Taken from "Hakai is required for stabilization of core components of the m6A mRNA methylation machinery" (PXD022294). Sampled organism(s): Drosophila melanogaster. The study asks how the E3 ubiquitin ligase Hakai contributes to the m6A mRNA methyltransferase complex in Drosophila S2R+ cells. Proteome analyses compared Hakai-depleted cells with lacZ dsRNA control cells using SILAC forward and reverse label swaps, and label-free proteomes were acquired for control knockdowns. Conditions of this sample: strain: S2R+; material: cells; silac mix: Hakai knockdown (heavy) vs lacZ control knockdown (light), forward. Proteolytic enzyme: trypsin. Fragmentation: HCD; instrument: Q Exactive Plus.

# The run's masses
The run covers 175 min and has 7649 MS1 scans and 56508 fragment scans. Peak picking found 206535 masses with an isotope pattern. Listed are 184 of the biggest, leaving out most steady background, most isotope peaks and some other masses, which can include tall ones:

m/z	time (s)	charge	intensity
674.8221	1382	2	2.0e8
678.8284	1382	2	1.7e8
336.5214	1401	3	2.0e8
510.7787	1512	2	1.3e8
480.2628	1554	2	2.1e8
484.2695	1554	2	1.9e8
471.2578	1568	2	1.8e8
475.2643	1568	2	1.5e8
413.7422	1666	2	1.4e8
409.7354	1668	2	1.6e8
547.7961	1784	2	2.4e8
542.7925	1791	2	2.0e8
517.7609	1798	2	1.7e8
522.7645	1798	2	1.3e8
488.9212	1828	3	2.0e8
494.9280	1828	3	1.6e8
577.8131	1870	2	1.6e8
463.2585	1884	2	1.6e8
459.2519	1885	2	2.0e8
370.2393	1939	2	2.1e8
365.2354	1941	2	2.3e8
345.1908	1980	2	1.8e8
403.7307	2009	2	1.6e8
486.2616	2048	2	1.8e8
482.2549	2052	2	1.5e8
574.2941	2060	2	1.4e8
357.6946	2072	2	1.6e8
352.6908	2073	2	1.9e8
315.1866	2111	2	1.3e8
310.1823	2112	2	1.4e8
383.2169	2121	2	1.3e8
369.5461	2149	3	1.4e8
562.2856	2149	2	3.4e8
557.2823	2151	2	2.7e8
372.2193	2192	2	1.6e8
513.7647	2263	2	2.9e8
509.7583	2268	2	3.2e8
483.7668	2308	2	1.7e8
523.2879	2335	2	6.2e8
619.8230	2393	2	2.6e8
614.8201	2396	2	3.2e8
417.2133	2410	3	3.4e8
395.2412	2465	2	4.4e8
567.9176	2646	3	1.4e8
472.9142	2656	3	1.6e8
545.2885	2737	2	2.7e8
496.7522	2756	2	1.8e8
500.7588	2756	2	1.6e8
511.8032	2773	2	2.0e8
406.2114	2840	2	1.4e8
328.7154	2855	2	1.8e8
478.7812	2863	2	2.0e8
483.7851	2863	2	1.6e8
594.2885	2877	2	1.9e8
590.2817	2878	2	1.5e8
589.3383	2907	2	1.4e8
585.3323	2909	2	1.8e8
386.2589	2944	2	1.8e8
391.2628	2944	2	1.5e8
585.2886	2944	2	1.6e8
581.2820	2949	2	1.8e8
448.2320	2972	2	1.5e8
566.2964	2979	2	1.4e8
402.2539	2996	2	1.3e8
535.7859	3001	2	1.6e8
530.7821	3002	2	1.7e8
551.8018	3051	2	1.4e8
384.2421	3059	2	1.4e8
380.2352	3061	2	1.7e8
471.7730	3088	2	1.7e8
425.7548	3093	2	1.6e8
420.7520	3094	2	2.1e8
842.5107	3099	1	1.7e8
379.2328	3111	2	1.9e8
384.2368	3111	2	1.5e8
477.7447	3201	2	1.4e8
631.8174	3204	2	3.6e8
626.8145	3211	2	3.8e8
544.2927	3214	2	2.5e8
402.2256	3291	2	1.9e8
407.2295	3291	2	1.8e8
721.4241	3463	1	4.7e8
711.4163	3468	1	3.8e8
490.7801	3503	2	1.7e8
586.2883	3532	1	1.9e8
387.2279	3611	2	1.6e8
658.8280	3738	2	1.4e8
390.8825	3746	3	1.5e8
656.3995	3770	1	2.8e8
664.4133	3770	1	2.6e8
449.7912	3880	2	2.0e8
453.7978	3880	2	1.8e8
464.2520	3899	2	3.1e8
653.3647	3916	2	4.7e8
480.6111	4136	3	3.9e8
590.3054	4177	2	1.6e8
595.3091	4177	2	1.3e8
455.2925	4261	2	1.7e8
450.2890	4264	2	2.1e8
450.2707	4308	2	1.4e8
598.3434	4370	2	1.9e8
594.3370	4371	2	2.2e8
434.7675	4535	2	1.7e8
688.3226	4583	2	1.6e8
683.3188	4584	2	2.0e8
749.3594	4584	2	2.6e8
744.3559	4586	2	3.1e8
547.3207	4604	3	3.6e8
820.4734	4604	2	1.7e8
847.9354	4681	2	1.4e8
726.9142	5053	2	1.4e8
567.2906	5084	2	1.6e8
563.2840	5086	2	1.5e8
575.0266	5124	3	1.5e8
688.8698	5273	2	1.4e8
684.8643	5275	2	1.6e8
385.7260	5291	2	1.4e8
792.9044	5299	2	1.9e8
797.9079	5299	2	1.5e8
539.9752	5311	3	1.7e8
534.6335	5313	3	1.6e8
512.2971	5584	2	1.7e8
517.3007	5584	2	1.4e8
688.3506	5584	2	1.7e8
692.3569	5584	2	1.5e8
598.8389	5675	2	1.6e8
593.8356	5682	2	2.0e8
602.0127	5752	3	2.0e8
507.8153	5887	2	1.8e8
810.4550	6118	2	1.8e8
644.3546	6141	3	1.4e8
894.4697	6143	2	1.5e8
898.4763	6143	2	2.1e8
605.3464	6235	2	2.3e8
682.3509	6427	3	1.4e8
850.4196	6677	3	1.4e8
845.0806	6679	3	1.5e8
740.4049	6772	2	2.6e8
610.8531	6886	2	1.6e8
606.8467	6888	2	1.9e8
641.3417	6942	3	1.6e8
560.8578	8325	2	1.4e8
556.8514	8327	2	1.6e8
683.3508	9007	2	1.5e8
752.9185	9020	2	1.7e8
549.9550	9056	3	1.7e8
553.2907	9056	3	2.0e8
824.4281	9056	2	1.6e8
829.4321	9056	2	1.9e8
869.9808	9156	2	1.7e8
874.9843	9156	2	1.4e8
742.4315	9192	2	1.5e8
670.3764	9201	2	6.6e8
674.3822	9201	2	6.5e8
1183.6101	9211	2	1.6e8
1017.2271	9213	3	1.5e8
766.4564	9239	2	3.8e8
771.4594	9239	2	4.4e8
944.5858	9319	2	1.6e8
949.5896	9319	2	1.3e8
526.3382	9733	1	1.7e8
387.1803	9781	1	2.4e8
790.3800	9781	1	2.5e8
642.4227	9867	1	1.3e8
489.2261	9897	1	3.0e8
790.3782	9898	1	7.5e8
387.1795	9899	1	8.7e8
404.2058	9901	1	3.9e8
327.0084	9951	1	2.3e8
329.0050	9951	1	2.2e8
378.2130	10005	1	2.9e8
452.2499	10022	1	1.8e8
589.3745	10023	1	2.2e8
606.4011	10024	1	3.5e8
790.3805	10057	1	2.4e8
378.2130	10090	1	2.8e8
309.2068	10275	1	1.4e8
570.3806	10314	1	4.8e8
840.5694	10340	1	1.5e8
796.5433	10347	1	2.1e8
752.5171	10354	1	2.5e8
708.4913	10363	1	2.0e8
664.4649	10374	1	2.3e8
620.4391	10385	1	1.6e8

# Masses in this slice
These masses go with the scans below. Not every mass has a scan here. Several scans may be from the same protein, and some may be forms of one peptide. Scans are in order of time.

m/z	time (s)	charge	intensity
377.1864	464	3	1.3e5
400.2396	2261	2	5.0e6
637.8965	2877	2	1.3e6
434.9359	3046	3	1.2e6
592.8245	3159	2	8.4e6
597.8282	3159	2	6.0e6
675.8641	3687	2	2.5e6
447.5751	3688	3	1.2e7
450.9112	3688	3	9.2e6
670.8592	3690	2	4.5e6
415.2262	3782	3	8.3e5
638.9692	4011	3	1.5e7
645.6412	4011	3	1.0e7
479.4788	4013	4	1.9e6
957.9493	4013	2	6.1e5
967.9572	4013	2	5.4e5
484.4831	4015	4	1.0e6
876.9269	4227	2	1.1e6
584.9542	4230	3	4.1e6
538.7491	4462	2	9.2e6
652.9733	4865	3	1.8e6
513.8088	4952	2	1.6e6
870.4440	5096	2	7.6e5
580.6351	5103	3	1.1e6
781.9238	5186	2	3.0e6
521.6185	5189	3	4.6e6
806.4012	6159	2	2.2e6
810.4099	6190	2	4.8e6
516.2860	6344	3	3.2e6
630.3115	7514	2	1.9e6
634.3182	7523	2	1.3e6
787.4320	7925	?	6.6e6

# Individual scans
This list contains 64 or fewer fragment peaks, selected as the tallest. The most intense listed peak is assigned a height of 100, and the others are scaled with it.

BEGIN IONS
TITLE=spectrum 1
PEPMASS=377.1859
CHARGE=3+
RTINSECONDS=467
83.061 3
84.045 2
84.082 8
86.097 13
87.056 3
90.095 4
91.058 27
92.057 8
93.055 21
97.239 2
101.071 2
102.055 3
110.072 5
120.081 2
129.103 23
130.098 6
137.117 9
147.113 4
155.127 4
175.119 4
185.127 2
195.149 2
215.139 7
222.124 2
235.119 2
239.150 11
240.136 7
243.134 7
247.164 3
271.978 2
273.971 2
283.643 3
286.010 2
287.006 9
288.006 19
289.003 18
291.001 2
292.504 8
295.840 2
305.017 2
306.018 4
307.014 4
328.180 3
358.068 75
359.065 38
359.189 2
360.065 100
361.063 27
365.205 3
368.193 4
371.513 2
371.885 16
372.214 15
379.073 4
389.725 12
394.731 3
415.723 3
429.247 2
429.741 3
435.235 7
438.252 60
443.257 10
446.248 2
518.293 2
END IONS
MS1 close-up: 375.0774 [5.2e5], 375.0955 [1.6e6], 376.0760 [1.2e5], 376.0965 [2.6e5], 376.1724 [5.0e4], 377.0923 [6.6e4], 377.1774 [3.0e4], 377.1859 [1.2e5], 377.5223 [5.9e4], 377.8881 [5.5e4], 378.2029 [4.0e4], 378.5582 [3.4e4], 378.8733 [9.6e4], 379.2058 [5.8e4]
Interpreted peaks: none
Possible identities: no peptide assigned

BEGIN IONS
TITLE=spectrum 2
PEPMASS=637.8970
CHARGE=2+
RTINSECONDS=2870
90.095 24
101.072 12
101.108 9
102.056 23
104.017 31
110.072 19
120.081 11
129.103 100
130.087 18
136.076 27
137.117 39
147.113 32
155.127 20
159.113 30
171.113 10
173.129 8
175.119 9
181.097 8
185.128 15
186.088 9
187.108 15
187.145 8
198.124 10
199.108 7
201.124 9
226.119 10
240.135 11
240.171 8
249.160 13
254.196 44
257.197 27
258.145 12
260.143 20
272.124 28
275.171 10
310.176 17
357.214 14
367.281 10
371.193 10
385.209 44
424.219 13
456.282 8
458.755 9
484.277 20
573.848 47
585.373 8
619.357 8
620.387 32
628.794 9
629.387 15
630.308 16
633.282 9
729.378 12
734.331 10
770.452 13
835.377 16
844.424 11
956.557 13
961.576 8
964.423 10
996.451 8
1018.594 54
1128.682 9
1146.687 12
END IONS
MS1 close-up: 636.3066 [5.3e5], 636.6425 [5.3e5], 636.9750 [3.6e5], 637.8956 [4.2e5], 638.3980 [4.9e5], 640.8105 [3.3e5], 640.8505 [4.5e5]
Interpreted peaks:
- y1 +K, 147.113
- y2 +Y, 310.176
- y3 +N, 424.219
- y8, 961.576
- y9 +G, 1018.594
- y10 +K, 1146.687
- y10^2, 573.848
- b2 +KK, 257.197
- b10, 1128.682
- y1-18, 129.103
- y1-17, 130.087
- b2-17, 240.171
- a1, 101.108
- parent-17^2, 629.387
- immonium Y, 136.076
Possible identities:
#1 KKGPLITINYK (almost certain)

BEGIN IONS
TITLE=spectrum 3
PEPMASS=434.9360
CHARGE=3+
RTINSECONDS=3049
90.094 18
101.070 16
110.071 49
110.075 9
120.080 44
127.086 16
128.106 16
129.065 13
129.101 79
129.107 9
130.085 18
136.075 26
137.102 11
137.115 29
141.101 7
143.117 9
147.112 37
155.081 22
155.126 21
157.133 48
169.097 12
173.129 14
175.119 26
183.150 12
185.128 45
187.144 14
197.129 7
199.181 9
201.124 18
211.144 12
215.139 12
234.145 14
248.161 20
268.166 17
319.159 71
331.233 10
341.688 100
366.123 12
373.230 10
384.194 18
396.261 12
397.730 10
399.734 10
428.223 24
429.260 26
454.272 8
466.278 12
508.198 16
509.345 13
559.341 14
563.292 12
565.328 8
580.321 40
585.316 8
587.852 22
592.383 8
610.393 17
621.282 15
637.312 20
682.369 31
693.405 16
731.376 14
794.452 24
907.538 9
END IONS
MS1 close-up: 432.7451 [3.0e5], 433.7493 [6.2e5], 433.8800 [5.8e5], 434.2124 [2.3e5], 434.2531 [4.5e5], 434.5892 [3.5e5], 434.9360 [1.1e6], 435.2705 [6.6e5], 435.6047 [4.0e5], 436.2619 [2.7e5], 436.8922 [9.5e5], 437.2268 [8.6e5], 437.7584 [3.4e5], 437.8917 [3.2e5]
Interpreted peaks:
- y1 +R, 175.119
- y3 +YK, 466.278
- y4 +N, 580.321
- y5 +I, 693.405
- y6 +T, 794.452
- y6^2, 397.730
- y7 +I, 907.538
- y7^2, 454.272
- y9^2 +PL, 559.341
- y9^3, 373.230
- y10^2 +G, 587.852
- b4, 396.261
- b5 +I, 509.345
- b6 +T, 610.393
- y4-17, 563.292
- b2-17, 169.097
- b6-18, 592.383
- parent-17^3, 429.260
- internal GPL, 268.166
- immonium Y, 136.075
Possible identities:
#1 KGPLITINYKR (almost certain)

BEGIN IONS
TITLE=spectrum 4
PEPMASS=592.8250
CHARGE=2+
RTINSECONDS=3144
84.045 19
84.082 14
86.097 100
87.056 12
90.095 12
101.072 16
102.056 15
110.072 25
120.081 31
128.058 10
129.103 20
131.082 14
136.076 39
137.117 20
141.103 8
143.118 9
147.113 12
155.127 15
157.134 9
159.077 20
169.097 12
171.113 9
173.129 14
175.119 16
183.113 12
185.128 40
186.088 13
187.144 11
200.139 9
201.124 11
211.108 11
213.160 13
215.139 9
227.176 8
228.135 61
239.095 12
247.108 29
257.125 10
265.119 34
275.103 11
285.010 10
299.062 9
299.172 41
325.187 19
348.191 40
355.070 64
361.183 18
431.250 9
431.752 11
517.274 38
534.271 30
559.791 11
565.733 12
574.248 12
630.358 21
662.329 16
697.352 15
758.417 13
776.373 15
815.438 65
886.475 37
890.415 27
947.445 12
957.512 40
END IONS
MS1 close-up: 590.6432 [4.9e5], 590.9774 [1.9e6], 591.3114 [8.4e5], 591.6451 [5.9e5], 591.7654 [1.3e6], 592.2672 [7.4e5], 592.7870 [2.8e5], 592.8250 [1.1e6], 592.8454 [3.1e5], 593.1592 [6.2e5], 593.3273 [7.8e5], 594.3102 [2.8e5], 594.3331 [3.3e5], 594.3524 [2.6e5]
Interpreted peaks:
- y1 +R, 175.119
- y3 +GE, 361.183
- y5 +GV, 517.274
- y6 +L, 630.358
- y7 +Q, 758.417
- y8 +G, 815.438
- y9 +A, 886.475
- y10 +A, 957.512
- b2 +LN, 228.135
- b3 +A, 299.172
- b2-17, 211.108
- a2, 200.139
- internal NAA, 257.125
- immonium E-18, 84.045
- immonium L/I, 86.097
- immonium N, 87.056
- immonium Q, 101.072
- immonium E, 102.056
Possible identities:
#1 LNAAGQLGVGER (almost certain)

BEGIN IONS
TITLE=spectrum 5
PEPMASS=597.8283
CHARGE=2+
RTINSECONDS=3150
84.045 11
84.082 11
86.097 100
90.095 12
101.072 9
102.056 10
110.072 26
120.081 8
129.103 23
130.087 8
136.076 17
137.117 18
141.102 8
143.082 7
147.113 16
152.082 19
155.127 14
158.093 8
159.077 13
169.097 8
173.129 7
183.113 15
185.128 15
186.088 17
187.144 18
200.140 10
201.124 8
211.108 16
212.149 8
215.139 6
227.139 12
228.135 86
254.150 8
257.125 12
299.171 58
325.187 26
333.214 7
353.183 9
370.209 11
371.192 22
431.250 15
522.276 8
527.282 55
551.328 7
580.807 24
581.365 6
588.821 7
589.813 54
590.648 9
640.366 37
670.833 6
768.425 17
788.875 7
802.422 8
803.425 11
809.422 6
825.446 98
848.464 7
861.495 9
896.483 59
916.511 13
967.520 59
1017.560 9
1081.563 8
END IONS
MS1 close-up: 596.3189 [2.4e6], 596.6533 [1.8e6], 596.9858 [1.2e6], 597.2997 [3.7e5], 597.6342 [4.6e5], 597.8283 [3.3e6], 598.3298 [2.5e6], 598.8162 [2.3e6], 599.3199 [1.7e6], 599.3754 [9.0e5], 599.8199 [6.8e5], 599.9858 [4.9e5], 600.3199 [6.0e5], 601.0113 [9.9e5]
Relative to scan 4, this peptide measures about 10.01 Da heavier. Recurring here: scan 4's b2 and b3. Moved by the same mass: scan 4's y1 to 185.128, y3 to 371.192, y5 to 527.282, y6 to 640.366, y7 to 768.425.
Interpreted peaks:
- y1 +R[Label:13C(6)15N(4)], 185.128
- y3 +GE, 371.192
- y5 +GV, 527.282
- y6 +L, 640.366
- y7 +Q, 768.425
- y8 +G, 825.446
- y9 +A, 896.483
- y10 +A, 967.520
- y11 +N, 1081.563
- b2 +LN, 228.135
- b3 +A, 299.171
- b4 +A, 370.209
- b2-17, 211.108
- b4-17, 353.183
- a2, 200.140
- parent-18^2, 588.821
- internal AA, 143.082
- internal NA-28, 158.093
- internal NA, 186.088
- internal NAA, 257.125
- immonium E-18, 84.045
- immonium L/I, 86.097
- immonium Q, 101.072
- immonium E, 102.056
Possible identities:
#1 LNAAGQLGVGER[Label:13C(6)15N(4)] (almost certain)

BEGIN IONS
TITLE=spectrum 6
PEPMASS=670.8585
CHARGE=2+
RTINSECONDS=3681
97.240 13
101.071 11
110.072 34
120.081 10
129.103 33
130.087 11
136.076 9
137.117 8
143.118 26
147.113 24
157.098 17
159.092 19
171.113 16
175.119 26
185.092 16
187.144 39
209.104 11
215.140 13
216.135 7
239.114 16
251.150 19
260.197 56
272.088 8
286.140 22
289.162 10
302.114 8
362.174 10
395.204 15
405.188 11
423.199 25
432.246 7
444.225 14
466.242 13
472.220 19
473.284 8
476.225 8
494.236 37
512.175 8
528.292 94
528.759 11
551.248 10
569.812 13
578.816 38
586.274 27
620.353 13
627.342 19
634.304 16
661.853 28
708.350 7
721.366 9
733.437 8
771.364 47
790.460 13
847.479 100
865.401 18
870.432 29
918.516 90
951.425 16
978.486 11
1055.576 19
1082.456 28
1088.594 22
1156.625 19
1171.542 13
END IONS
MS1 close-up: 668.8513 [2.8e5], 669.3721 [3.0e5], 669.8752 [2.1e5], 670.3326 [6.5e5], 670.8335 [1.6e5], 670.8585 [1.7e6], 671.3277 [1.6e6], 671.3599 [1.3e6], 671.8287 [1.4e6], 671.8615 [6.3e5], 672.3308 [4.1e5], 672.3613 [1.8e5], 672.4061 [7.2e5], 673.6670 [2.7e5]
Interpreted peaks:
- y1 +R, 175.119
- y2 +N, 289.162
- y4 +AI, 473.284
- y5 +F, 620.353
- y6 +L, 733.437
- y7 +G, 790.460
- y8 +G, 847.479
- y9 +A, 918.516
- y10 +H, 1055.576
- y10^2, 528.292
- y11 +T, 1156.625
- y11^2, 578.816
- y12^2 +P, 627.342
- b2 +SP, 185.092
- b3 +T, 286.140
- b4 +H, 423.199
- b5 +A, 494.236
- b8 +GGL, 721.366
- y11-18^2, 569.812
- b4-18, 405.188
- b5-18, 476.225
- a2, 157.098
- a4, 395.204
- a5, 466.242
- parent-18^2, 661.853
- internal HA, 209.104
- internal TH, 239.114
- immonium H, 110.072
- immonium F, 120.081
Possible identities:
#1 SPTHAGGLFAINR (almost certain)
Probably co-isolated: AVDWVHSDGDLK, charge 2, m/z 671.33; its peaks: y1 147.113, b2 171.113, y2 260.197, y4 432.246, b4 472.220, y6 634.304, b6 708.350, y7 771.364, y8 870.432, b10 1082.456, y10 1171.542

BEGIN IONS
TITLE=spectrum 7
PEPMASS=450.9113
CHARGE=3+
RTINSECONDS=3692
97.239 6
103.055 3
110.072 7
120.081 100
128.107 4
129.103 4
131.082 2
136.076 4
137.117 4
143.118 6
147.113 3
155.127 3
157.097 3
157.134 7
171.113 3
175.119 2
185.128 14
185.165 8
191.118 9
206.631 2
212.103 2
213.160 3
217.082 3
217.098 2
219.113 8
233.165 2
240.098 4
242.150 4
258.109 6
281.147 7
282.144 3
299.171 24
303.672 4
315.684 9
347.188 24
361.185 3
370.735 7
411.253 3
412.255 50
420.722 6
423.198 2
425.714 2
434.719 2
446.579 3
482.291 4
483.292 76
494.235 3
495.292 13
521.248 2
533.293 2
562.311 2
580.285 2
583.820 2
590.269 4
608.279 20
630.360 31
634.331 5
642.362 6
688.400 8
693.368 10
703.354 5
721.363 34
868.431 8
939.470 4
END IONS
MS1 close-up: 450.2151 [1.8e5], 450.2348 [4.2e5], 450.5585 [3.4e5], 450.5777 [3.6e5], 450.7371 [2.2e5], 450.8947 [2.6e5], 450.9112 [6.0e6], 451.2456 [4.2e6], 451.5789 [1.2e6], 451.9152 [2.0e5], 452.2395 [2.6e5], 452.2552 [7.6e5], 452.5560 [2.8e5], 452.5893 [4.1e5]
Compared with scan 6, this peptide measures about 10.01 Da heavier. The peaks in common include that scan's b4, b5 and b8. Moved by the same mass, divided by the ion's charge: that scan's y1 to 185.128, y2 to 299.171, y4 to 483.292, y5 to 630.360, y10^2 to 533.293.
Interpreted peaks:
- y1 +R[Label:13C(6)15N(4)], 185.128
- y2 +N, 299.171
- y3 +I, 412.255
- y3^2, 206.631
- y4 +A, 483.292
- y4^2, 242.150
- y5 +F, 630.360
- y5^2, 315.684
- y10^2, 533.293
- y11^2 +T, 583.820
- b4, 423.198
- b4^2, 212.103
- b5 +A, 494.235
- b7 +GG, 608.279
- b8 +L, 721.363
- b8^2, 361.185
- b9 +F, 868.431
- b9^2, 434.719
- b10 +A, 939.470
- y2-17, 282.144
- b7-18, 590.269
- b8-18, 703.354
- b9-18^2, 425.714
- a2, 157.097
- a7, 580.285
- a8, 693.368
- internal GL-28, 143.118
- internal GL, 171.113
- internal FA-28, 191.118
- internal FA, 219.113
- internal PTHAGG, 521.248
- immonium H, 110.072
- immonium F, 120.081
Possible identities:
#1 SPTHAGGLFAINR[Label:13C(6)15N(4)] (almost certain)

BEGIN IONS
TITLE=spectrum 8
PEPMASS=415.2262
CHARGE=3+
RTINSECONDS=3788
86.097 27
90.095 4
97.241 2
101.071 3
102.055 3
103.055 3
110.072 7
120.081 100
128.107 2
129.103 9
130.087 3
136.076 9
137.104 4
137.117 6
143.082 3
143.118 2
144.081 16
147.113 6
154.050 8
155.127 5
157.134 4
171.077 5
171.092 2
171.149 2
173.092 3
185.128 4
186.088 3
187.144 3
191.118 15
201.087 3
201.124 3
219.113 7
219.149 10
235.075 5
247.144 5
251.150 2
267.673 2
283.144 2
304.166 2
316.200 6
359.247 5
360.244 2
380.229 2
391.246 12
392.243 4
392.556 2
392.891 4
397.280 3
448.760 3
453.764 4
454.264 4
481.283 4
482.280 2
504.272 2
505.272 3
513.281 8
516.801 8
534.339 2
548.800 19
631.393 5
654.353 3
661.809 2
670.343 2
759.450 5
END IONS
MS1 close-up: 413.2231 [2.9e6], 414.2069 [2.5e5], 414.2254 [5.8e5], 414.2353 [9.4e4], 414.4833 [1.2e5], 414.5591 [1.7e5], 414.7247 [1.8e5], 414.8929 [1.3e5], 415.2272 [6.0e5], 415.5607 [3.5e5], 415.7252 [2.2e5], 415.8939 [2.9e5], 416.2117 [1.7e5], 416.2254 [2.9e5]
Interpreted peaks: none
Possible identities: no confident match

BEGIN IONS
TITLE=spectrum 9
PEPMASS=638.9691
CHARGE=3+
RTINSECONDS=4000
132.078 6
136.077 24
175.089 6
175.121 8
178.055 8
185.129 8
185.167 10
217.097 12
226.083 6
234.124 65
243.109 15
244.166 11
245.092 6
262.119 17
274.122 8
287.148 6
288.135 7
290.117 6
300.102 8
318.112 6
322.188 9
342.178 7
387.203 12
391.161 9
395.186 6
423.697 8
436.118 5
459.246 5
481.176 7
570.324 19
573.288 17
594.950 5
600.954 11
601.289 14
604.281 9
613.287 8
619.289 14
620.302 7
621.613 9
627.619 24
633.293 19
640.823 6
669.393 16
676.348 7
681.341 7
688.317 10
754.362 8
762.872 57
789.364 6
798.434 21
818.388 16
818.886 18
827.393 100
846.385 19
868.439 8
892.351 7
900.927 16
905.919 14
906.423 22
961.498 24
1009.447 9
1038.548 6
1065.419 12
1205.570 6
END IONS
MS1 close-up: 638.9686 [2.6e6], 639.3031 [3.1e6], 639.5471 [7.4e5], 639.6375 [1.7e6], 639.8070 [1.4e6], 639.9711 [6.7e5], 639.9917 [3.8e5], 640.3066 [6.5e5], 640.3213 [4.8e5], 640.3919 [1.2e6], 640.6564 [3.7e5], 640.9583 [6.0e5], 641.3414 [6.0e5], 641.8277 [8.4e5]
Interpreted peaks:
- y1 +R, 175.121
- y2 +F, 322.188
- y3 +H, 459.246
- y4 +N, 573.288
- y4^2, 287.148
- y5 +D, 688.317
- y6 +T, 789.364
- y6^2, 395.186
- y7 +G, 846.385
- y7^2, 423.697
- y8 +Y, 1009.447
- y10 +PV, 1205.570
- y11^2 +R, 681.341
- y12^2 +Y, 762.872
- y13^2 +E, 827.393
- y14^2 +F, 900.927
- y14^3, 600.954
- b2 +NF, 262.119
- b3 +E, 391.161
- y12-17^2, 754.362
- y13-18^2, 818.388
- y13-17^2, 818.886
- b2-17, 245.092
- a2, 234.124
- parent-17^3, 633.293
- immonium Y, 136.077
- y14^3 M+1, 601.289
Possible identities:
#1 NFEYRPVYGTDNHFR (almost certain)

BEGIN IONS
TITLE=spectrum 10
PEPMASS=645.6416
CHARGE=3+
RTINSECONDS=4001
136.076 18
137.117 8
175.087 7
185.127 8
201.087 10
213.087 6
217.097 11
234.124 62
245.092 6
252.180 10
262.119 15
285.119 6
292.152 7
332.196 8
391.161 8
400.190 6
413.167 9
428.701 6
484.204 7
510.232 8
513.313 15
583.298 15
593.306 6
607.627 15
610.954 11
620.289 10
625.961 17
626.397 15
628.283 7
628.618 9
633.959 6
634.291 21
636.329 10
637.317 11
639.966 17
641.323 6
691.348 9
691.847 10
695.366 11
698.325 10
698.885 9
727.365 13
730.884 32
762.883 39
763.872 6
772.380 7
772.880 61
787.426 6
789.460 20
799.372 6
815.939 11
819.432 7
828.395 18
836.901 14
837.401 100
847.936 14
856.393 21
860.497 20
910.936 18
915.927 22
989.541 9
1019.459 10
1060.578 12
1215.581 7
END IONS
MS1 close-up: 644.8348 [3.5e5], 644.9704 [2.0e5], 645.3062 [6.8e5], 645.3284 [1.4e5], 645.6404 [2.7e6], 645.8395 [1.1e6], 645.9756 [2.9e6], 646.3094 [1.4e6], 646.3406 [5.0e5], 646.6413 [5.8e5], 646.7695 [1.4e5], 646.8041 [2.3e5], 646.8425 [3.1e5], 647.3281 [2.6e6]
Compared with scan 9, this peptide measures about 20.02 Da heavier. Recurring here: that scan's b2 and b3. Moved by the same mass, divided by the ion's charge: that scan's y11^2 to 691.348, y12^2 to 772.880, y13^2 to 837.401, y14^2 to 910.936, y14^3 to 607.627.
Interpreted peaks:
- y1 +R[Label:13C(6)15N(4)], 185.127
- y2 +F, 332.196
- y4 +NH, 583.298
- y4^2, 292.152
- y5 +D, 698.325
- y6 +T, 799.372
- y6^2, 400.190
- y7 +G, 856.393
- y7^2, 428.701
- y8 +Y, 1019.459
- y8^2, 510.232
- y10 +PV, 1215.581
- y11^2 +R[Label:13C(6)15N(4)], 691.348
- y12^2 +Y, 772.880
- y13^2 +E, 837.401
- y14^2 +F, 910.936
- y14^3, 607.627
- b2 +NF, 262.119
- b3 +E, 391.161
- y12-18^2, 763.872
- y13-18^2, 828.395
- b2-17, 245.092
- a2, 234.124
- parent-17^3, 639.966
- immonium Y, 136.076
- y11^2 M+1, 691.847
Possible identities:
#1 NFEYR[Label:13C(6)15N(4)]PVYGTDNHFR[Label:13C(6)15N(4)] (almost certain)

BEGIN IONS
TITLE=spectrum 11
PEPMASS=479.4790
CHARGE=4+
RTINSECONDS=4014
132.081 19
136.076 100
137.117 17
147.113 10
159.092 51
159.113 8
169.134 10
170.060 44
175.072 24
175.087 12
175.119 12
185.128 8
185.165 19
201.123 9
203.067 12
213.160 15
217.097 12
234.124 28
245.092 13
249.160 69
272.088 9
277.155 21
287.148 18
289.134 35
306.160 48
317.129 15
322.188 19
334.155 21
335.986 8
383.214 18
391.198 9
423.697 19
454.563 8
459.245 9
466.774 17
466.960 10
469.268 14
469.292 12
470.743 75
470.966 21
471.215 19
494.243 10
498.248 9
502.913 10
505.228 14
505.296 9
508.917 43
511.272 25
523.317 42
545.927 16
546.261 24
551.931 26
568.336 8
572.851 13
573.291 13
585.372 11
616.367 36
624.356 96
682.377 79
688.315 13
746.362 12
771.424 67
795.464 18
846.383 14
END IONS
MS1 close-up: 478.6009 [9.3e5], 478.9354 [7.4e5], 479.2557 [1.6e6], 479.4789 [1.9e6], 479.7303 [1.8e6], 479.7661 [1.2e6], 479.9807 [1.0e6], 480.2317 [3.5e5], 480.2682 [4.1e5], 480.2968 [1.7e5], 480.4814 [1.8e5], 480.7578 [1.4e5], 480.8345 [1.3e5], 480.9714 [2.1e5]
Same neutral mass as scan 9, in a different charge state and at about the same time. The peaks in common include scan 9's y1, y2, y3, y4, y4^2, y5, y7 and y7^2.
Interpreted peaks:
- y1 +R, 175.119
- y2 +F, 322.188
- y3 +H, 459.245
- y4 +N, 573.291
- y4^2, 287.148
- y5 +D, 688.315
- y7 +GT, 846.383
- y7^2, 423.697
- y8^2 +Y, 505.228
- y11^3 +RPV, 454.563
- y12^3 +Y, 508.917
- y13^3 +E, 551.931
- b2-17, 245.092
- a2, 234.124
- immonium Y, 136.076
Possible identities:
#1 NFEYRPVYGTDNHFR (almost certain)

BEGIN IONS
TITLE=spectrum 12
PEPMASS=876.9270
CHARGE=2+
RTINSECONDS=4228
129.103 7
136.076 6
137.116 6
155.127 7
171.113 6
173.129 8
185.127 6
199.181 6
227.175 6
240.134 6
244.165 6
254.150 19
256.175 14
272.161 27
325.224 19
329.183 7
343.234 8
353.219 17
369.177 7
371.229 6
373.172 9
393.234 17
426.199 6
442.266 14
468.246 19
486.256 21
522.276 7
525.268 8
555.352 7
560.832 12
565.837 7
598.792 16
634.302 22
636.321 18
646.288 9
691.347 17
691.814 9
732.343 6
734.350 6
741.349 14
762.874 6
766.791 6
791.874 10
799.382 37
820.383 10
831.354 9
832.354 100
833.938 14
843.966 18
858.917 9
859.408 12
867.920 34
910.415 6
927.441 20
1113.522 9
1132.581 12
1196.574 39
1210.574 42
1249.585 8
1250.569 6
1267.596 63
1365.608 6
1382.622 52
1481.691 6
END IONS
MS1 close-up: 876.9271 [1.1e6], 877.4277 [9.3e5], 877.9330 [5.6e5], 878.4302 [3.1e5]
Interpreted peaks:
- y1 +K[Label:13C(6)15N(2)], 155.127
- y2 +T, 256.175
- y3 +H, 393.234
- y4 +E, 522.276
- y5 +N, 636.321
- y6 +Y, 799.382
- y7 +Q, 927.441
- y8 +W, 1113.522
- y9 +P, 1210.574
- y10 +G, 1267.596
- y10^2, 634.302
- y11 +D, 1382.622
- y11^2, 691.814
- y12 +V, 1481.691
- y12^2, 741.349
- y13^2 +T, 791.874
- y14^2 +G, 820.383
- b2 +LG, 171.113
- b3 +T, 272.161
- b4 +V, 371.229
- b5 +D, 486.256
- y1-18, 137.116
- y7-17, 910.415
- y10-18, 1249.585
- y10-17, 1250.569
- y11-17, 1365.608
- y12-18^2, 732.343
- b3-18, 254.150
- b4-18, 353.219
- b5-18, 468.246
- b6-18, 525.268
- a3, 244.165
- a4, 343.234
- parent-18^2, 867.920
- internal VDGP, 369.177
- internal GTVD, 373.172
- immonium Y, 136.076
Possible identities:
#1 LGTVDGPWQYNEHTK[Label:13C(6)15N(2)] (almost certain)

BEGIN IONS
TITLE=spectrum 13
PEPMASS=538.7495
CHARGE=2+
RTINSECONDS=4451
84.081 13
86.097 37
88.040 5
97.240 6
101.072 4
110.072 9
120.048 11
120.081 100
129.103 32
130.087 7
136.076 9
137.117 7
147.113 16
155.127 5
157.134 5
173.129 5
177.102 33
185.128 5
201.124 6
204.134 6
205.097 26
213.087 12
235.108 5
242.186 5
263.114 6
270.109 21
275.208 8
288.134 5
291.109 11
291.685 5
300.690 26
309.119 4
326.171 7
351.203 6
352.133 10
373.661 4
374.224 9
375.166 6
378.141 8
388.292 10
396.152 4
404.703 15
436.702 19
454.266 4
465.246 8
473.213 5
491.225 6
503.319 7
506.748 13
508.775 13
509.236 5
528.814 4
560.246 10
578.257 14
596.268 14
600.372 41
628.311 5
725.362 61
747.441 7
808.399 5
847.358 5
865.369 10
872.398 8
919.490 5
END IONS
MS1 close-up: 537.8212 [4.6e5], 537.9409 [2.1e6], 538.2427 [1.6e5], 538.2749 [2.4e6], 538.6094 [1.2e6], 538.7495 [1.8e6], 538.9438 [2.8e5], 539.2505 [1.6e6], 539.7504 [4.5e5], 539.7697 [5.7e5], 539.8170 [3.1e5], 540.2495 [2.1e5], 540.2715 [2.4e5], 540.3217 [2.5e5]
Interpreted peaks:
- y1 +K, 147.113
- y2 +G, 204.134
- y3 +F, 351.203
- y4 +N, 465.246
- y5 +Y, 628.311
- y6 +P, 725.362
- y7 +M[Oxidation], 872.398
- y7^2, 436.702
- b2 +GF, 205.097
- b3 +M[Oxidation], 352.133
- y1-18, 129.103
- y1-17, 130.087
- y7-64, 808.399
- y7-64^2, 404.703
- b3-64, 288.134
- a2, 177.102
- parent-64^2, 506.748
- internal PYN, 375.166
- immonium K-17, 84.081
- immonium F, 120.081
- immonium Y, 136.076
Possible identities:
#1 GFM[Oxidation]PYNFGK (almost certain)

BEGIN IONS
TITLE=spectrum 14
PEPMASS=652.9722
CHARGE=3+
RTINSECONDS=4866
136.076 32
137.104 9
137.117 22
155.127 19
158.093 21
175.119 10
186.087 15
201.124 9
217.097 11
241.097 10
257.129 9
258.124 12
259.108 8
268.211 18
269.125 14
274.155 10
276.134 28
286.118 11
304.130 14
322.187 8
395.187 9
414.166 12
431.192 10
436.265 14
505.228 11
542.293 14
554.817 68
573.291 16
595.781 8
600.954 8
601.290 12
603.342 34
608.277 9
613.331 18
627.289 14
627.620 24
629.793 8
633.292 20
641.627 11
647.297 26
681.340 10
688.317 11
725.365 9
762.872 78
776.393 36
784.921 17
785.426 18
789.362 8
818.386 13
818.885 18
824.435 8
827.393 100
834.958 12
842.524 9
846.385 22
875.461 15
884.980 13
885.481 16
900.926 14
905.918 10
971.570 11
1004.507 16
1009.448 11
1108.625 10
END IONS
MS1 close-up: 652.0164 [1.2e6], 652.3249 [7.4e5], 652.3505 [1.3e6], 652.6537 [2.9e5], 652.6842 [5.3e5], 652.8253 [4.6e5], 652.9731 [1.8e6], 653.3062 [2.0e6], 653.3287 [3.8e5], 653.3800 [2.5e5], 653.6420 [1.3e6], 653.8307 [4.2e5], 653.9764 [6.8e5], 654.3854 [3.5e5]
Compared with scan 11, this peptide measures about 42.01 Da heavier. Shared peaks include scan 11's y1, y2, y4, y5, y7 and y8^2.
Interpreted peaks:
- y1 +R, 175.119
- y2 +F, 322.187
- y4 +NH, 573.291
- y5 +D, 688.317
- y6 +T, 789.362
- y6^2, 395.187
- y7 +G, 846.385
- y8 +Y, 1009.448
- y8^2, 505.228
- y11^2 +RPV, 681.340
- y12^2 +Y, 762.872
- y13^2 +E, 827.393
- y14^2 +F, 900.926
- y14^3, 600.954
- b2 +[Acetyl]-NF, 304.130
- y1-17, 158.093
- y13-18^2, 818.386
- y13-17^2, 818.885
- b2-18, 286.118
- a2, 276.134
- parent-17^3, 647.297
- internal PVYGTD, 633.292
- immonium Y, 136.076
- y14^3 M+1, 601.290
Possible identities:
#1 [Acetyl]-NFEYRPVYGTDNHFR (highly likely)

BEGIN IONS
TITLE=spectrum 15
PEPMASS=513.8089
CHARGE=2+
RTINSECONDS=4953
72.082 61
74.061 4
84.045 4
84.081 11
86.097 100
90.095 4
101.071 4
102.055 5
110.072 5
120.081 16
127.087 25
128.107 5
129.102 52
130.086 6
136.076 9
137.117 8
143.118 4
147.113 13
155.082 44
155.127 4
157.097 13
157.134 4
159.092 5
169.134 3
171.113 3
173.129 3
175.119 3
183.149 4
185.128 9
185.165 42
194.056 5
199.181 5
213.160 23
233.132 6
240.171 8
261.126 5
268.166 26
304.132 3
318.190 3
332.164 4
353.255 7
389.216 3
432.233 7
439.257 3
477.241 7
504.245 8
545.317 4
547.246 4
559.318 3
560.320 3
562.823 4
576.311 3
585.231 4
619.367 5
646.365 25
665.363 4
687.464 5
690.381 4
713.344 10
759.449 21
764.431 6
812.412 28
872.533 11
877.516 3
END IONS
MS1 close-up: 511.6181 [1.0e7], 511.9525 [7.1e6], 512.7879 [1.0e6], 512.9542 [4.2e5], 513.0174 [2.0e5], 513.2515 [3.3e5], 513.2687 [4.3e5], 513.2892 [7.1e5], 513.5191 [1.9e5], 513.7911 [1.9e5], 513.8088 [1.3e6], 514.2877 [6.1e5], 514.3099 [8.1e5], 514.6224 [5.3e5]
Interpreted peaks:
- y1 +K[Label:13C(6)15N(2)], 155.127
- y2 +Y, 318.190
- y3 +N, 432.233
- y4 +I, 545.317
- y5 +T, 646.365
- y6 +I, 759.449
- y7 +L, 872.533
- b2 +GP, 155.082
- b3 +L, 268.166
- y1-18, 137.117
- a2, 127.087
- a3, 240.171
- immonium T, 74.061
- immonium L/I, 86.097
- immonium Y, 136.076
Possible identities:
#1 GPLITINYK[Label:13C(6)15N(2)] (almost certain)

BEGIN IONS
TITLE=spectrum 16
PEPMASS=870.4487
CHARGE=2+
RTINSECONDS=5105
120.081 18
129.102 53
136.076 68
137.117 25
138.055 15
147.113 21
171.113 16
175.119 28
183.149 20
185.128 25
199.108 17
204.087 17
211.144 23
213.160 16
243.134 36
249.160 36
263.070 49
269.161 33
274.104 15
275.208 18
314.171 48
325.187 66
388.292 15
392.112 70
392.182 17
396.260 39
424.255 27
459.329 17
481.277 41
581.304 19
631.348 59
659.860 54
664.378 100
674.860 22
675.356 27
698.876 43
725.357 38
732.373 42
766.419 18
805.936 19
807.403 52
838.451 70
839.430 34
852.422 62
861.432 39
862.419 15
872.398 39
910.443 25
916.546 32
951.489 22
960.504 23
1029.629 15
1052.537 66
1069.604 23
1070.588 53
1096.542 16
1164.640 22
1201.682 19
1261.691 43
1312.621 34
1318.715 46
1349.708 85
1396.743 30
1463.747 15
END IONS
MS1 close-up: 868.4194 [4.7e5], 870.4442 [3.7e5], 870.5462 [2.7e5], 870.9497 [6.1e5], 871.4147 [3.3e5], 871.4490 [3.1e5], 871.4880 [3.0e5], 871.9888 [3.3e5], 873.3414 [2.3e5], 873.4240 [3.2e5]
Interpreted peaks:
- y1 +K, 147.113
- y2 +K, 275.208
- y3 +L, 388.292
- y4 +A, 459.329
- y8, 916.546
- y9 +I, 1029.629
- y11 +GD, 1201.682
- y12^2 +M[Oxidation], 674.860
- y13 +D, 1463.747
- y13^2, 732.373
- b3 +YLD, 392.182
- y1-18, 129.102
- a2, 249.160
- parent-64^2, 838.451
- immonium Y, 136.076
- y12^2 M+1, 675.356
Possible identities:
#1 YLDM[Oxidation]GDISEQLALKK (almost certain)

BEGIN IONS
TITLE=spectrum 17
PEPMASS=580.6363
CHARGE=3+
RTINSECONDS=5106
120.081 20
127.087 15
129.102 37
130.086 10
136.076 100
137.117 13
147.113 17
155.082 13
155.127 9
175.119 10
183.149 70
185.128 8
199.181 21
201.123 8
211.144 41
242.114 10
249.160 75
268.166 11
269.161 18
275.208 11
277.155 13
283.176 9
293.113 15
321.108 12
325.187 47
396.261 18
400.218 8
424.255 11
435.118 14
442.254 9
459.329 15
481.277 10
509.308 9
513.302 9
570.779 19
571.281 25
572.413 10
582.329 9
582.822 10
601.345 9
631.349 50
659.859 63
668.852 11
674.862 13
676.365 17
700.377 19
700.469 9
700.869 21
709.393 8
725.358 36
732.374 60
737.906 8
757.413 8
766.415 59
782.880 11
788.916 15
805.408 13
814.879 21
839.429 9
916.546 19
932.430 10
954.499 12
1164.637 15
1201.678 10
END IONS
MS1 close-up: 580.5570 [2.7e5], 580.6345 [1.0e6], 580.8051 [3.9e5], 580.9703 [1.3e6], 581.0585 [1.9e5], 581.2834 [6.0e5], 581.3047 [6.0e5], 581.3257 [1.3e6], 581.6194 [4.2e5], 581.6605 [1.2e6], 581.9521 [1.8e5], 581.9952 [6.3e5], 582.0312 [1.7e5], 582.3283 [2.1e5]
The same neutral mass as scan 16, in a different charge state and at about the same time. The peaks in common include that scan's y1, y2, y4, y8, y11, y12^2 and y13^2.
Interpreted peaks:
- y1 +K, 147.113
- y2 +K, 275.208
- y4 +AL, 459.329
- y5 +L, 572.413
- y6 +Q, 700.469
- y8 +SE, 916.546
- y11 +GDI, 1201.678
- y11^2, 601.345
- y12^2 +M[Oxidation], 674.862
- y13^2 +D, 732.374
- y14^2 +L, 788.916
- b2 +YL, 277.155
- y1-18, 129.102
- y1-17, 130.086
- y13-64^2, 700.377
- a2, 249.160
- internal DM[Oxidation]GD, 435.118
- immonium Y, 136.076
Possible identities:
#1 YLDM[Oxidation]GDISEQLALKK (almost certain)

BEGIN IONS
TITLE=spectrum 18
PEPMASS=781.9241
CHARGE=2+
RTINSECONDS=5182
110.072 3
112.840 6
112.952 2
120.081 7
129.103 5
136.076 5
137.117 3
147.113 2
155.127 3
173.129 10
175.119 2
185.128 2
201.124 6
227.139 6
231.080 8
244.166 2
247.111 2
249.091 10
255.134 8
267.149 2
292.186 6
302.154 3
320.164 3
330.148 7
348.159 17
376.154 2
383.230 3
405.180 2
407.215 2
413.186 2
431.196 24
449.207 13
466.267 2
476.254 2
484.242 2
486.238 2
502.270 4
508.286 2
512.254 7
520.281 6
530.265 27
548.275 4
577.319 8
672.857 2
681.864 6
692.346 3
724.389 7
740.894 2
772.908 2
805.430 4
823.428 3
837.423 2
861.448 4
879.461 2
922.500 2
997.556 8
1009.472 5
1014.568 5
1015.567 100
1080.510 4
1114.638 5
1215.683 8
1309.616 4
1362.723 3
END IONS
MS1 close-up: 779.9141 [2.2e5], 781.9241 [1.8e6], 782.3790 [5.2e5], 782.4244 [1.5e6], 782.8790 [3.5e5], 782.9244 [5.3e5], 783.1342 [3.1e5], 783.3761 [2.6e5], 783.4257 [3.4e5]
Interpreted peaks:
- y1 +K[Label:13C(6)15N(2)], 155.127
- y2 +H, 292.186
- y3 +D, 407.215
- y5 +GI, 577.319
- y6 +D, 692.346
- y7 +I, 805.430
- y9 +PI, 1015.567
- y9^2, 508.286
- y10 +V, 1114.638
- y11 +T, 1215.683
- y12 +M[Oxidation], 1362.723
- y12^2, 681.864
- b2 +TV, 201.124
- b3 +M[Oxidation], 348.159
- b4 +T, 449.207
- b5 +V, 548.275
- y1-18, 137.117
- y9-18, 997.556
- y12-18^2, 672.857
- b3-18, 330.148
- b4-18, 431.196
- b5-18, 530.265
- a2, 173.129
- a3, 320.164
- a5, 520.281
- internal M[Oxidation]T-18, 231.080
- internal VM[Oxidation], 247.111
- internal M[Oxidation]T, 249.091
- immonium H, 110.072
Possible identities:
#1 TVM[Oxidation]TVPIIDGIDHK[Label:13C(6)15N(2)] (almost certain)

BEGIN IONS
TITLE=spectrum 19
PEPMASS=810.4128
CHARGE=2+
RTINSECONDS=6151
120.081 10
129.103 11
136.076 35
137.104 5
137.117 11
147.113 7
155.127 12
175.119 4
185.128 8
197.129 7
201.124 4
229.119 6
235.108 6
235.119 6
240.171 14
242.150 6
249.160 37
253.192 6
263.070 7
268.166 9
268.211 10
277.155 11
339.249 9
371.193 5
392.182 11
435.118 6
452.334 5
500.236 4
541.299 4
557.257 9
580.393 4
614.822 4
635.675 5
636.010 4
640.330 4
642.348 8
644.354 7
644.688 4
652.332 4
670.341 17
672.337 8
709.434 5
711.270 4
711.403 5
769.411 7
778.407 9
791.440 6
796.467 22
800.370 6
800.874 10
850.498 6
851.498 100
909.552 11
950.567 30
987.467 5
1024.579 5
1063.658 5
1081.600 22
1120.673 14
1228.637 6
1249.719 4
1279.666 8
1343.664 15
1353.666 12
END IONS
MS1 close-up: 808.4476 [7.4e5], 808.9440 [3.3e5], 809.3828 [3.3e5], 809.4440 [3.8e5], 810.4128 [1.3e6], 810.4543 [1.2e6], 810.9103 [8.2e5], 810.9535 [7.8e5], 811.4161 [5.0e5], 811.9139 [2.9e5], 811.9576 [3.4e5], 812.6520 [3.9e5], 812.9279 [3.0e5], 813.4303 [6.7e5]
Relative to scan 16, this peptide measures about 120.07 Da lighter. Recurring here: that scan's b3. Shifted by that mass, divided by the ion's charge: scan 16's y4 to 339.249 (y3 here), y8 to 796.467 (y7 here), y9 to 909.552 (y8 here), y11 to 1081.600 (y10 here), y12^2 to 614.822 (y11^2 here).
Interpreted peaks:
- y1 +K[Label:13C(6)15N(2)], 155.127
- y2 +L, 268.211
- y3 +A, 339.249
- y4 +L, 452.334
- y5 +Q, 580.393
- y6 +E, 709.434
- y7 +S, 796.467
- y8 +I, 909.552
- y9 +D, 1024.579
- y10 +G, 1081.600
- y10^2, 541.299
- y11 +M[Oxidation], 1228.637
- y11^2, 614.822
- y12 +D, 1343.664
- y12^2, 672.337
- b2 +YL, 277.155
- b3 +D, 392.182
- b6 +M[Oxidation]GD, 711.270
- y1-18, 137.117
- y12-64, 1279.666
- a2, 249.160
- parent-64^2, 778.407
- internal EQL, 371.193
- internal DM[Oxidation]GD, 435.118
- immonium Y, 136.076
Possible identities:
#1 YLDM[Oxidation]GDISEQLALK[Label:13C(6)15N(2)] (almost certain)

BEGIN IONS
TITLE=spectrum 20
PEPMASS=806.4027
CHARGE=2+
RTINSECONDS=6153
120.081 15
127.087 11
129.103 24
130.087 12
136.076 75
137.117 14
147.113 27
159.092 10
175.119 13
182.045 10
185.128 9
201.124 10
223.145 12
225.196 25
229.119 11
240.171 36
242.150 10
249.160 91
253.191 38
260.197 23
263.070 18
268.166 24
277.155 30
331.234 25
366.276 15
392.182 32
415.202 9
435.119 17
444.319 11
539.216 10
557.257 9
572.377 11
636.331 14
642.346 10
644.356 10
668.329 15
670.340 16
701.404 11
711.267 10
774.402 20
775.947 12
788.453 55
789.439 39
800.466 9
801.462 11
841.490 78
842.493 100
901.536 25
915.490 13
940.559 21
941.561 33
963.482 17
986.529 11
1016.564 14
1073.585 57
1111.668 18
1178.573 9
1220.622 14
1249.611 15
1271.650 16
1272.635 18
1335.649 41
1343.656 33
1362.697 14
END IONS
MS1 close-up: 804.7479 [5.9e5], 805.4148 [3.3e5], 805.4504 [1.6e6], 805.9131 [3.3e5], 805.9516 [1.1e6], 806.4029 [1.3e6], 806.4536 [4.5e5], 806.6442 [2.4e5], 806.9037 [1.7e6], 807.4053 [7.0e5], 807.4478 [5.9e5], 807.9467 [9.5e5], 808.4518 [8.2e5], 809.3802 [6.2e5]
Against scan 19, the neutral mass is about 8.02 Da lighter. Shared peaks include that scan's b2, b3 and b6. Moved by the same mass: that scan's y1 to 147.113, y2 to 260.197, y3 to 331.234, y4 to 444.319, y5 to 572.377.
Interpreted peaks:
- y1 +K, 147.113
- y2 +L, 260.197
- y3 +A, 331.234
- y4 +L, 444.319
- y5 +Q, 572.377
- y7 +SE, 788.453
- y8 +I, 901.536
- y9 +D, 1016.564
- y10 +G, 1073.585
- y11 +M[Oxidation], 1220.622
- y12 +D, 1335.649
- y12^2, 668.329
- b2 +YL, 277.155
- b3 +D, 392.182
- b4 +M[Oxidation], 539.216
- b6 +GD, 711.267
- y1-18, 129.103
- y1-17, 130.087
- y12-64, 1271.650
- y12-64^2, 636.331
- a2, 249.160
- parent-64^2, 774.402
- internal DM[Oxidation]GD, 435.119
- immonium Y, 136.076
Possible identities:
#1 YLDM[Oxidation]GDISEQLALK (almost certain)

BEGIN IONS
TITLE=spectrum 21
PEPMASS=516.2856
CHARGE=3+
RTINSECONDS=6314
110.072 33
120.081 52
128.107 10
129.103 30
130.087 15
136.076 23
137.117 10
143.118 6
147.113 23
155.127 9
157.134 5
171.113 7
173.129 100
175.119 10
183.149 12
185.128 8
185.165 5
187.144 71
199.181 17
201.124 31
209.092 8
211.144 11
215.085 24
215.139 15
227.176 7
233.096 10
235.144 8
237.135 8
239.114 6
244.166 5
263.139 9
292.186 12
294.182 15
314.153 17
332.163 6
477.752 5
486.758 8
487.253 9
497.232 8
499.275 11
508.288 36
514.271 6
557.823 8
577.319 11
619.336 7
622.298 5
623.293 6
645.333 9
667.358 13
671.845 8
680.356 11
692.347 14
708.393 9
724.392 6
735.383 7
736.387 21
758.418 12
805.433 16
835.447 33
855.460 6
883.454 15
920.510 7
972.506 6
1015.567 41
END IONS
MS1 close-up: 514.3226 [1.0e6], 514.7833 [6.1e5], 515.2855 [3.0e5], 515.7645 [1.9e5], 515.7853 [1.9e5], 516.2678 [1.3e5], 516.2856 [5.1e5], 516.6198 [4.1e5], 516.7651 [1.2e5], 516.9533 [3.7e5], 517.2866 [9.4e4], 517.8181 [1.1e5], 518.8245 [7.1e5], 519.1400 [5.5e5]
Relative to scan 18, the neutral mass is about 16.00 Da lighter. Shared peaks include that scan's b2, y1, y2, y5, y6, y7, y9 and y9^2. Moved by the same mass: that scan's b3 to 332.163.
Interpreted peaks:
- y1 +K[Label:13C(6)15N(2)], 155.127
- y2 +H, 292.186
- y5 +GID, 577.319
- y6 +D, 692.347
- y7 +I, 805.433
- y9 +PI, 1015.567
- y9^2, 508.288
- y10^2 +V, 557.823
- b2 +TV, 201.124
- b3 +M, 332.163
- y1-18, 137.117
- b3-18, 314.153
- b5-18, 514.271
- a2, 173.129
- immonium H, 110.072
Possible identities:
#1 TVMTVPIIDGIDHK[Label:13C(6)15N(2)] (almost certain)

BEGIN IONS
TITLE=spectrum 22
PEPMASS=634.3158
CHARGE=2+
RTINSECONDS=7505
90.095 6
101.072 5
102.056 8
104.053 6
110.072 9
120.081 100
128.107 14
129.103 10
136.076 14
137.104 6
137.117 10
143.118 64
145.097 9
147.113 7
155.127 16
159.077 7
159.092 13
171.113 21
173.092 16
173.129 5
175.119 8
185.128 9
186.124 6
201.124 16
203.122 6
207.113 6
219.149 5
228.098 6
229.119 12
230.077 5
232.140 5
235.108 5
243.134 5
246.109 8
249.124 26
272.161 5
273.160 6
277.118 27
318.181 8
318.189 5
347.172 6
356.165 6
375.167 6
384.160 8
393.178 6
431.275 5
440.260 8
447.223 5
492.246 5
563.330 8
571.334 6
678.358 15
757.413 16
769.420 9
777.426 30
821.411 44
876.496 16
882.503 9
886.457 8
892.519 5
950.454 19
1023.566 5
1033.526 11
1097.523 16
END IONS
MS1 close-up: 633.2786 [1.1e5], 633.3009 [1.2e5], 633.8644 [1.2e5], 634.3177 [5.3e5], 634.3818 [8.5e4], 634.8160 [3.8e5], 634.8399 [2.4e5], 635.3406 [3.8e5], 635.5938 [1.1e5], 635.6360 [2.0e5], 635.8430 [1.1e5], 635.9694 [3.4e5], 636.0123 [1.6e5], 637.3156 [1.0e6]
Interpreted peaks:
- y1 +K[Label:13C(6)15N(2)], 155.127
- y2 +Y, 318.189
- y3 +L, 431.275
- y6 +WGM[Oxidation], 821.411
- y8 +FE, 1097.523
- b2 +GI, 171.113
- b3 +F, 318.181
- b4 +E, 447.223
- b8, 950.454
- y1-18, 137.117
- y5-64, 571.334
- y6-64, 757.413
- y7-64, 886.457
- y8-64, 1033.526
- a2, 143.118
- internal FE-28, 249.124
- internal FE, 277.118
- immonium E, 102.056
- immonium M, 104.053
- immonium F, 120.081
- immonium Y, 136.076
- immonium W, 159.092
Possible identities:
#1 GIFEWGM[Oxidation]LYK[Label:13C(6)15N(2)] (more likely than not)
#2 GIFEW[Oxidation]GMLYK[Label:13C(6)15N(2)] (less likely)
Same sequence; the site is what is uncertain.

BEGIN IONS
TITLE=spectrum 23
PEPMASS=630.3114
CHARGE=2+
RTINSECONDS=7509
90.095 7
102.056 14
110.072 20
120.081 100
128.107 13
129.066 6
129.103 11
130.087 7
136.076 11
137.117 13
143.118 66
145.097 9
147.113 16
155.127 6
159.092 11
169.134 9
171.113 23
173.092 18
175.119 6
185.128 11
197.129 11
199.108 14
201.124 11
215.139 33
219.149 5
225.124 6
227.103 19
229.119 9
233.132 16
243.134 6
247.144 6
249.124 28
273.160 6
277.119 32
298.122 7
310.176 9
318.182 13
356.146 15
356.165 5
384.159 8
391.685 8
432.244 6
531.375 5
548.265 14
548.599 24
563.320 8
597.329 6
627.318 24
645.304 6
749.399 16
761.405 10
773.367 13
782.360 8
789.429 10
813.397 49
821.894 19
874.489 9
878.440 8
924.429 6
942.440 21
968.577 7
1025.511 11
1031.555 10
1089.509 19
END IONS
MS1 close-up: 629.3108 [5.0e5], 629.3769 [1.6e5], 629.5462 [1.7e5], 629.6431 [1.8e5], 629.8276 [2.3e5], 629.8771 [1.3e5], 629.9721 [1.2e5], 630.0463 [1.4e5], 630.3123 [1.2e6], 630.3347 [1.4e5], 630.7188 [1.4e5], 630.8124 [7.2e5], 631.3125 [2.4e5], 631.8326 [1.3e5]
Interpreted peaks:
- y1 +K, 147.113
- y2 +Y, 310.176
- y5 +GM[Oxidation]L, 627.318
- y6 +W, 813.397
- y7 +E, 942.440
- y8 +F, 1089.509
- b2 +GI, 171.113
- b3 +F, 318.182
- y1-18, 129.103
- y1-17, 130.087
- y5-64, 563.320
- y6-64, 749.399
- y7-64, 878.440
- y7-18, 924.429
- y8-64, 1025.511
- b7-64, 773.367
- a2, 143.118
- immonium E, 102.056
- immonium F, 120.081
- immonium Y, 136.076
- immonium W, 159.092
Possible identities:
#1 GIFEWGM[Oxidation]LYK (almost certain)

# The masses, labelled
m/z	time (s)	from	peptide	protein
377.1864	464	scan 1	unassigned	-
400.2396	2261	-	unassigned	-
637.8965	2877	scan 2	KKGPLITINYK	Pgant7
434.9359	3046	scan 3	KGPLITINYKR	Pgant7
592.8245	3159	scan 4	LNAAGQLGVGER	Pgant7
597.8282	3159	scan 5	LNAAGQLGVGER[Label:13C(6)15N(4)]	Pgant7
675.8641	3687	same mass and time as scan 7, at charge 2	SPTHAGGLFAINR[Label:13C(6)15N(4)]	Pgant7
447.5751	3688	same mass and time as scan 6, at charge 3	SPTHAGGLFAINR	Pgant7
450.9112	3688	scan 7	SPTHAGGLFAINR[Label:13C(6)15N(4)]	Pgant7
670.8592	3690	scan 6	SPTHAGGLFAINR	Pgant7
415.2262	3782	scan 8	unassigned	-
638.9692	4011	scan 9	NFEYRPVYGTDNHFR	Pgant7
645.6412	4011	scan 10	NFEYR[Label:13C(6)15N(4)]PVYGTDNHFR[Label:13C(6)15N(4)]	Pgant7
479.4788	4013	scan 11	NFEYRPVYGTDNHFR	Pgant7
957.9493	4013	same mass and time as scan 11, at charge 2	NFEYRPVYGTDNHFR	Pgant7
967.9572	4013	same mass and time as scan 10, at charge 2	NFEYR[Label:13C(6)15N(4)]PVYGTDNHFR[Label:13C(6)15N(4)]	Pgant7
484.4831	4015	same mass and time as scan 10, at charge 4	NFEYR[Label:13C(6)15N(4)]PVYGTDNHFR[Label:13C(6)15N(4)]	Pgant7
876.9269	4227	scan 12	LGTVDGPWQYNEHTK[Label:13C(6)15N(2)]	Pgant7
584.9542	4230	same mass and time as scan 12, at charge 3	LGTVDGPWQYNEHTK[Label:13C(6)15N(2)]	Pgant7
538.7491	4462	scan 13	GFM[Oxidation]PYNFGK	Pgant7
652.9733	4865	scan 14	[Acetyl]-NFEYRPVYGTDNHFR	Pgant7
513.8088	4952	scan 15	GPLITINYK[Label:13C(6)15N(2)]	Pgant7
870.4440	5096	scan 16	YLDM[Oxidation]GDISEQLALKK	Pgant7
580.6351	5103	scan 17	YLDM[Oxidation]GDISEQLALKK	Pgant7
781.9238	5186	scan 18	TVM[Oxidation]TVPIIDGIDHK[Label:13C(6)15N(2)]	Pgant7
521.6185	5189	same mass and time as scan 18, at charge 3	TVM[Oxidation]TVPIIDGIDHK[Label:13C(6)15N(2)]	Pgant7
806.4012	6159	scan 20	YLDM[Oxidation]GDISEQLALK	Pgant7
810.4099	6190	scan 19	YLDM[Oxidation]GDISEQLALK[Label:13C(6)15N(2)]	Pgant7
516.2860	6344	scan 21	TVMTVPIIDGIDHK[Label:13C(6)15N(2)]	Pgant7
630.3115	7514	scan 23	GIFEWGM[Oxidation]LYK	Pgant7
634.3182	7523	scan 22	GIFEWGM[Oxidation]LYK[Label:13C(6)15N(2)] (site uncertain)	Pgant7
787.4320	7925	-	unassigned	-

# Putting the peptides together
- Scans 2, 3, 4, 5, 6, 7, 9, 10, 11, 12, 13, 14, 15, 16, 17, 18, 19, 20, 21, 22 and 23: 12 peptides of N-acetylgalactosaminyltransferase 7 (Pgant7, Q8MV48). These scans cover residues 257-295, 316-328, 376-384, 389-400, 423-437, 507-518 and 534-548 of its 591 residues.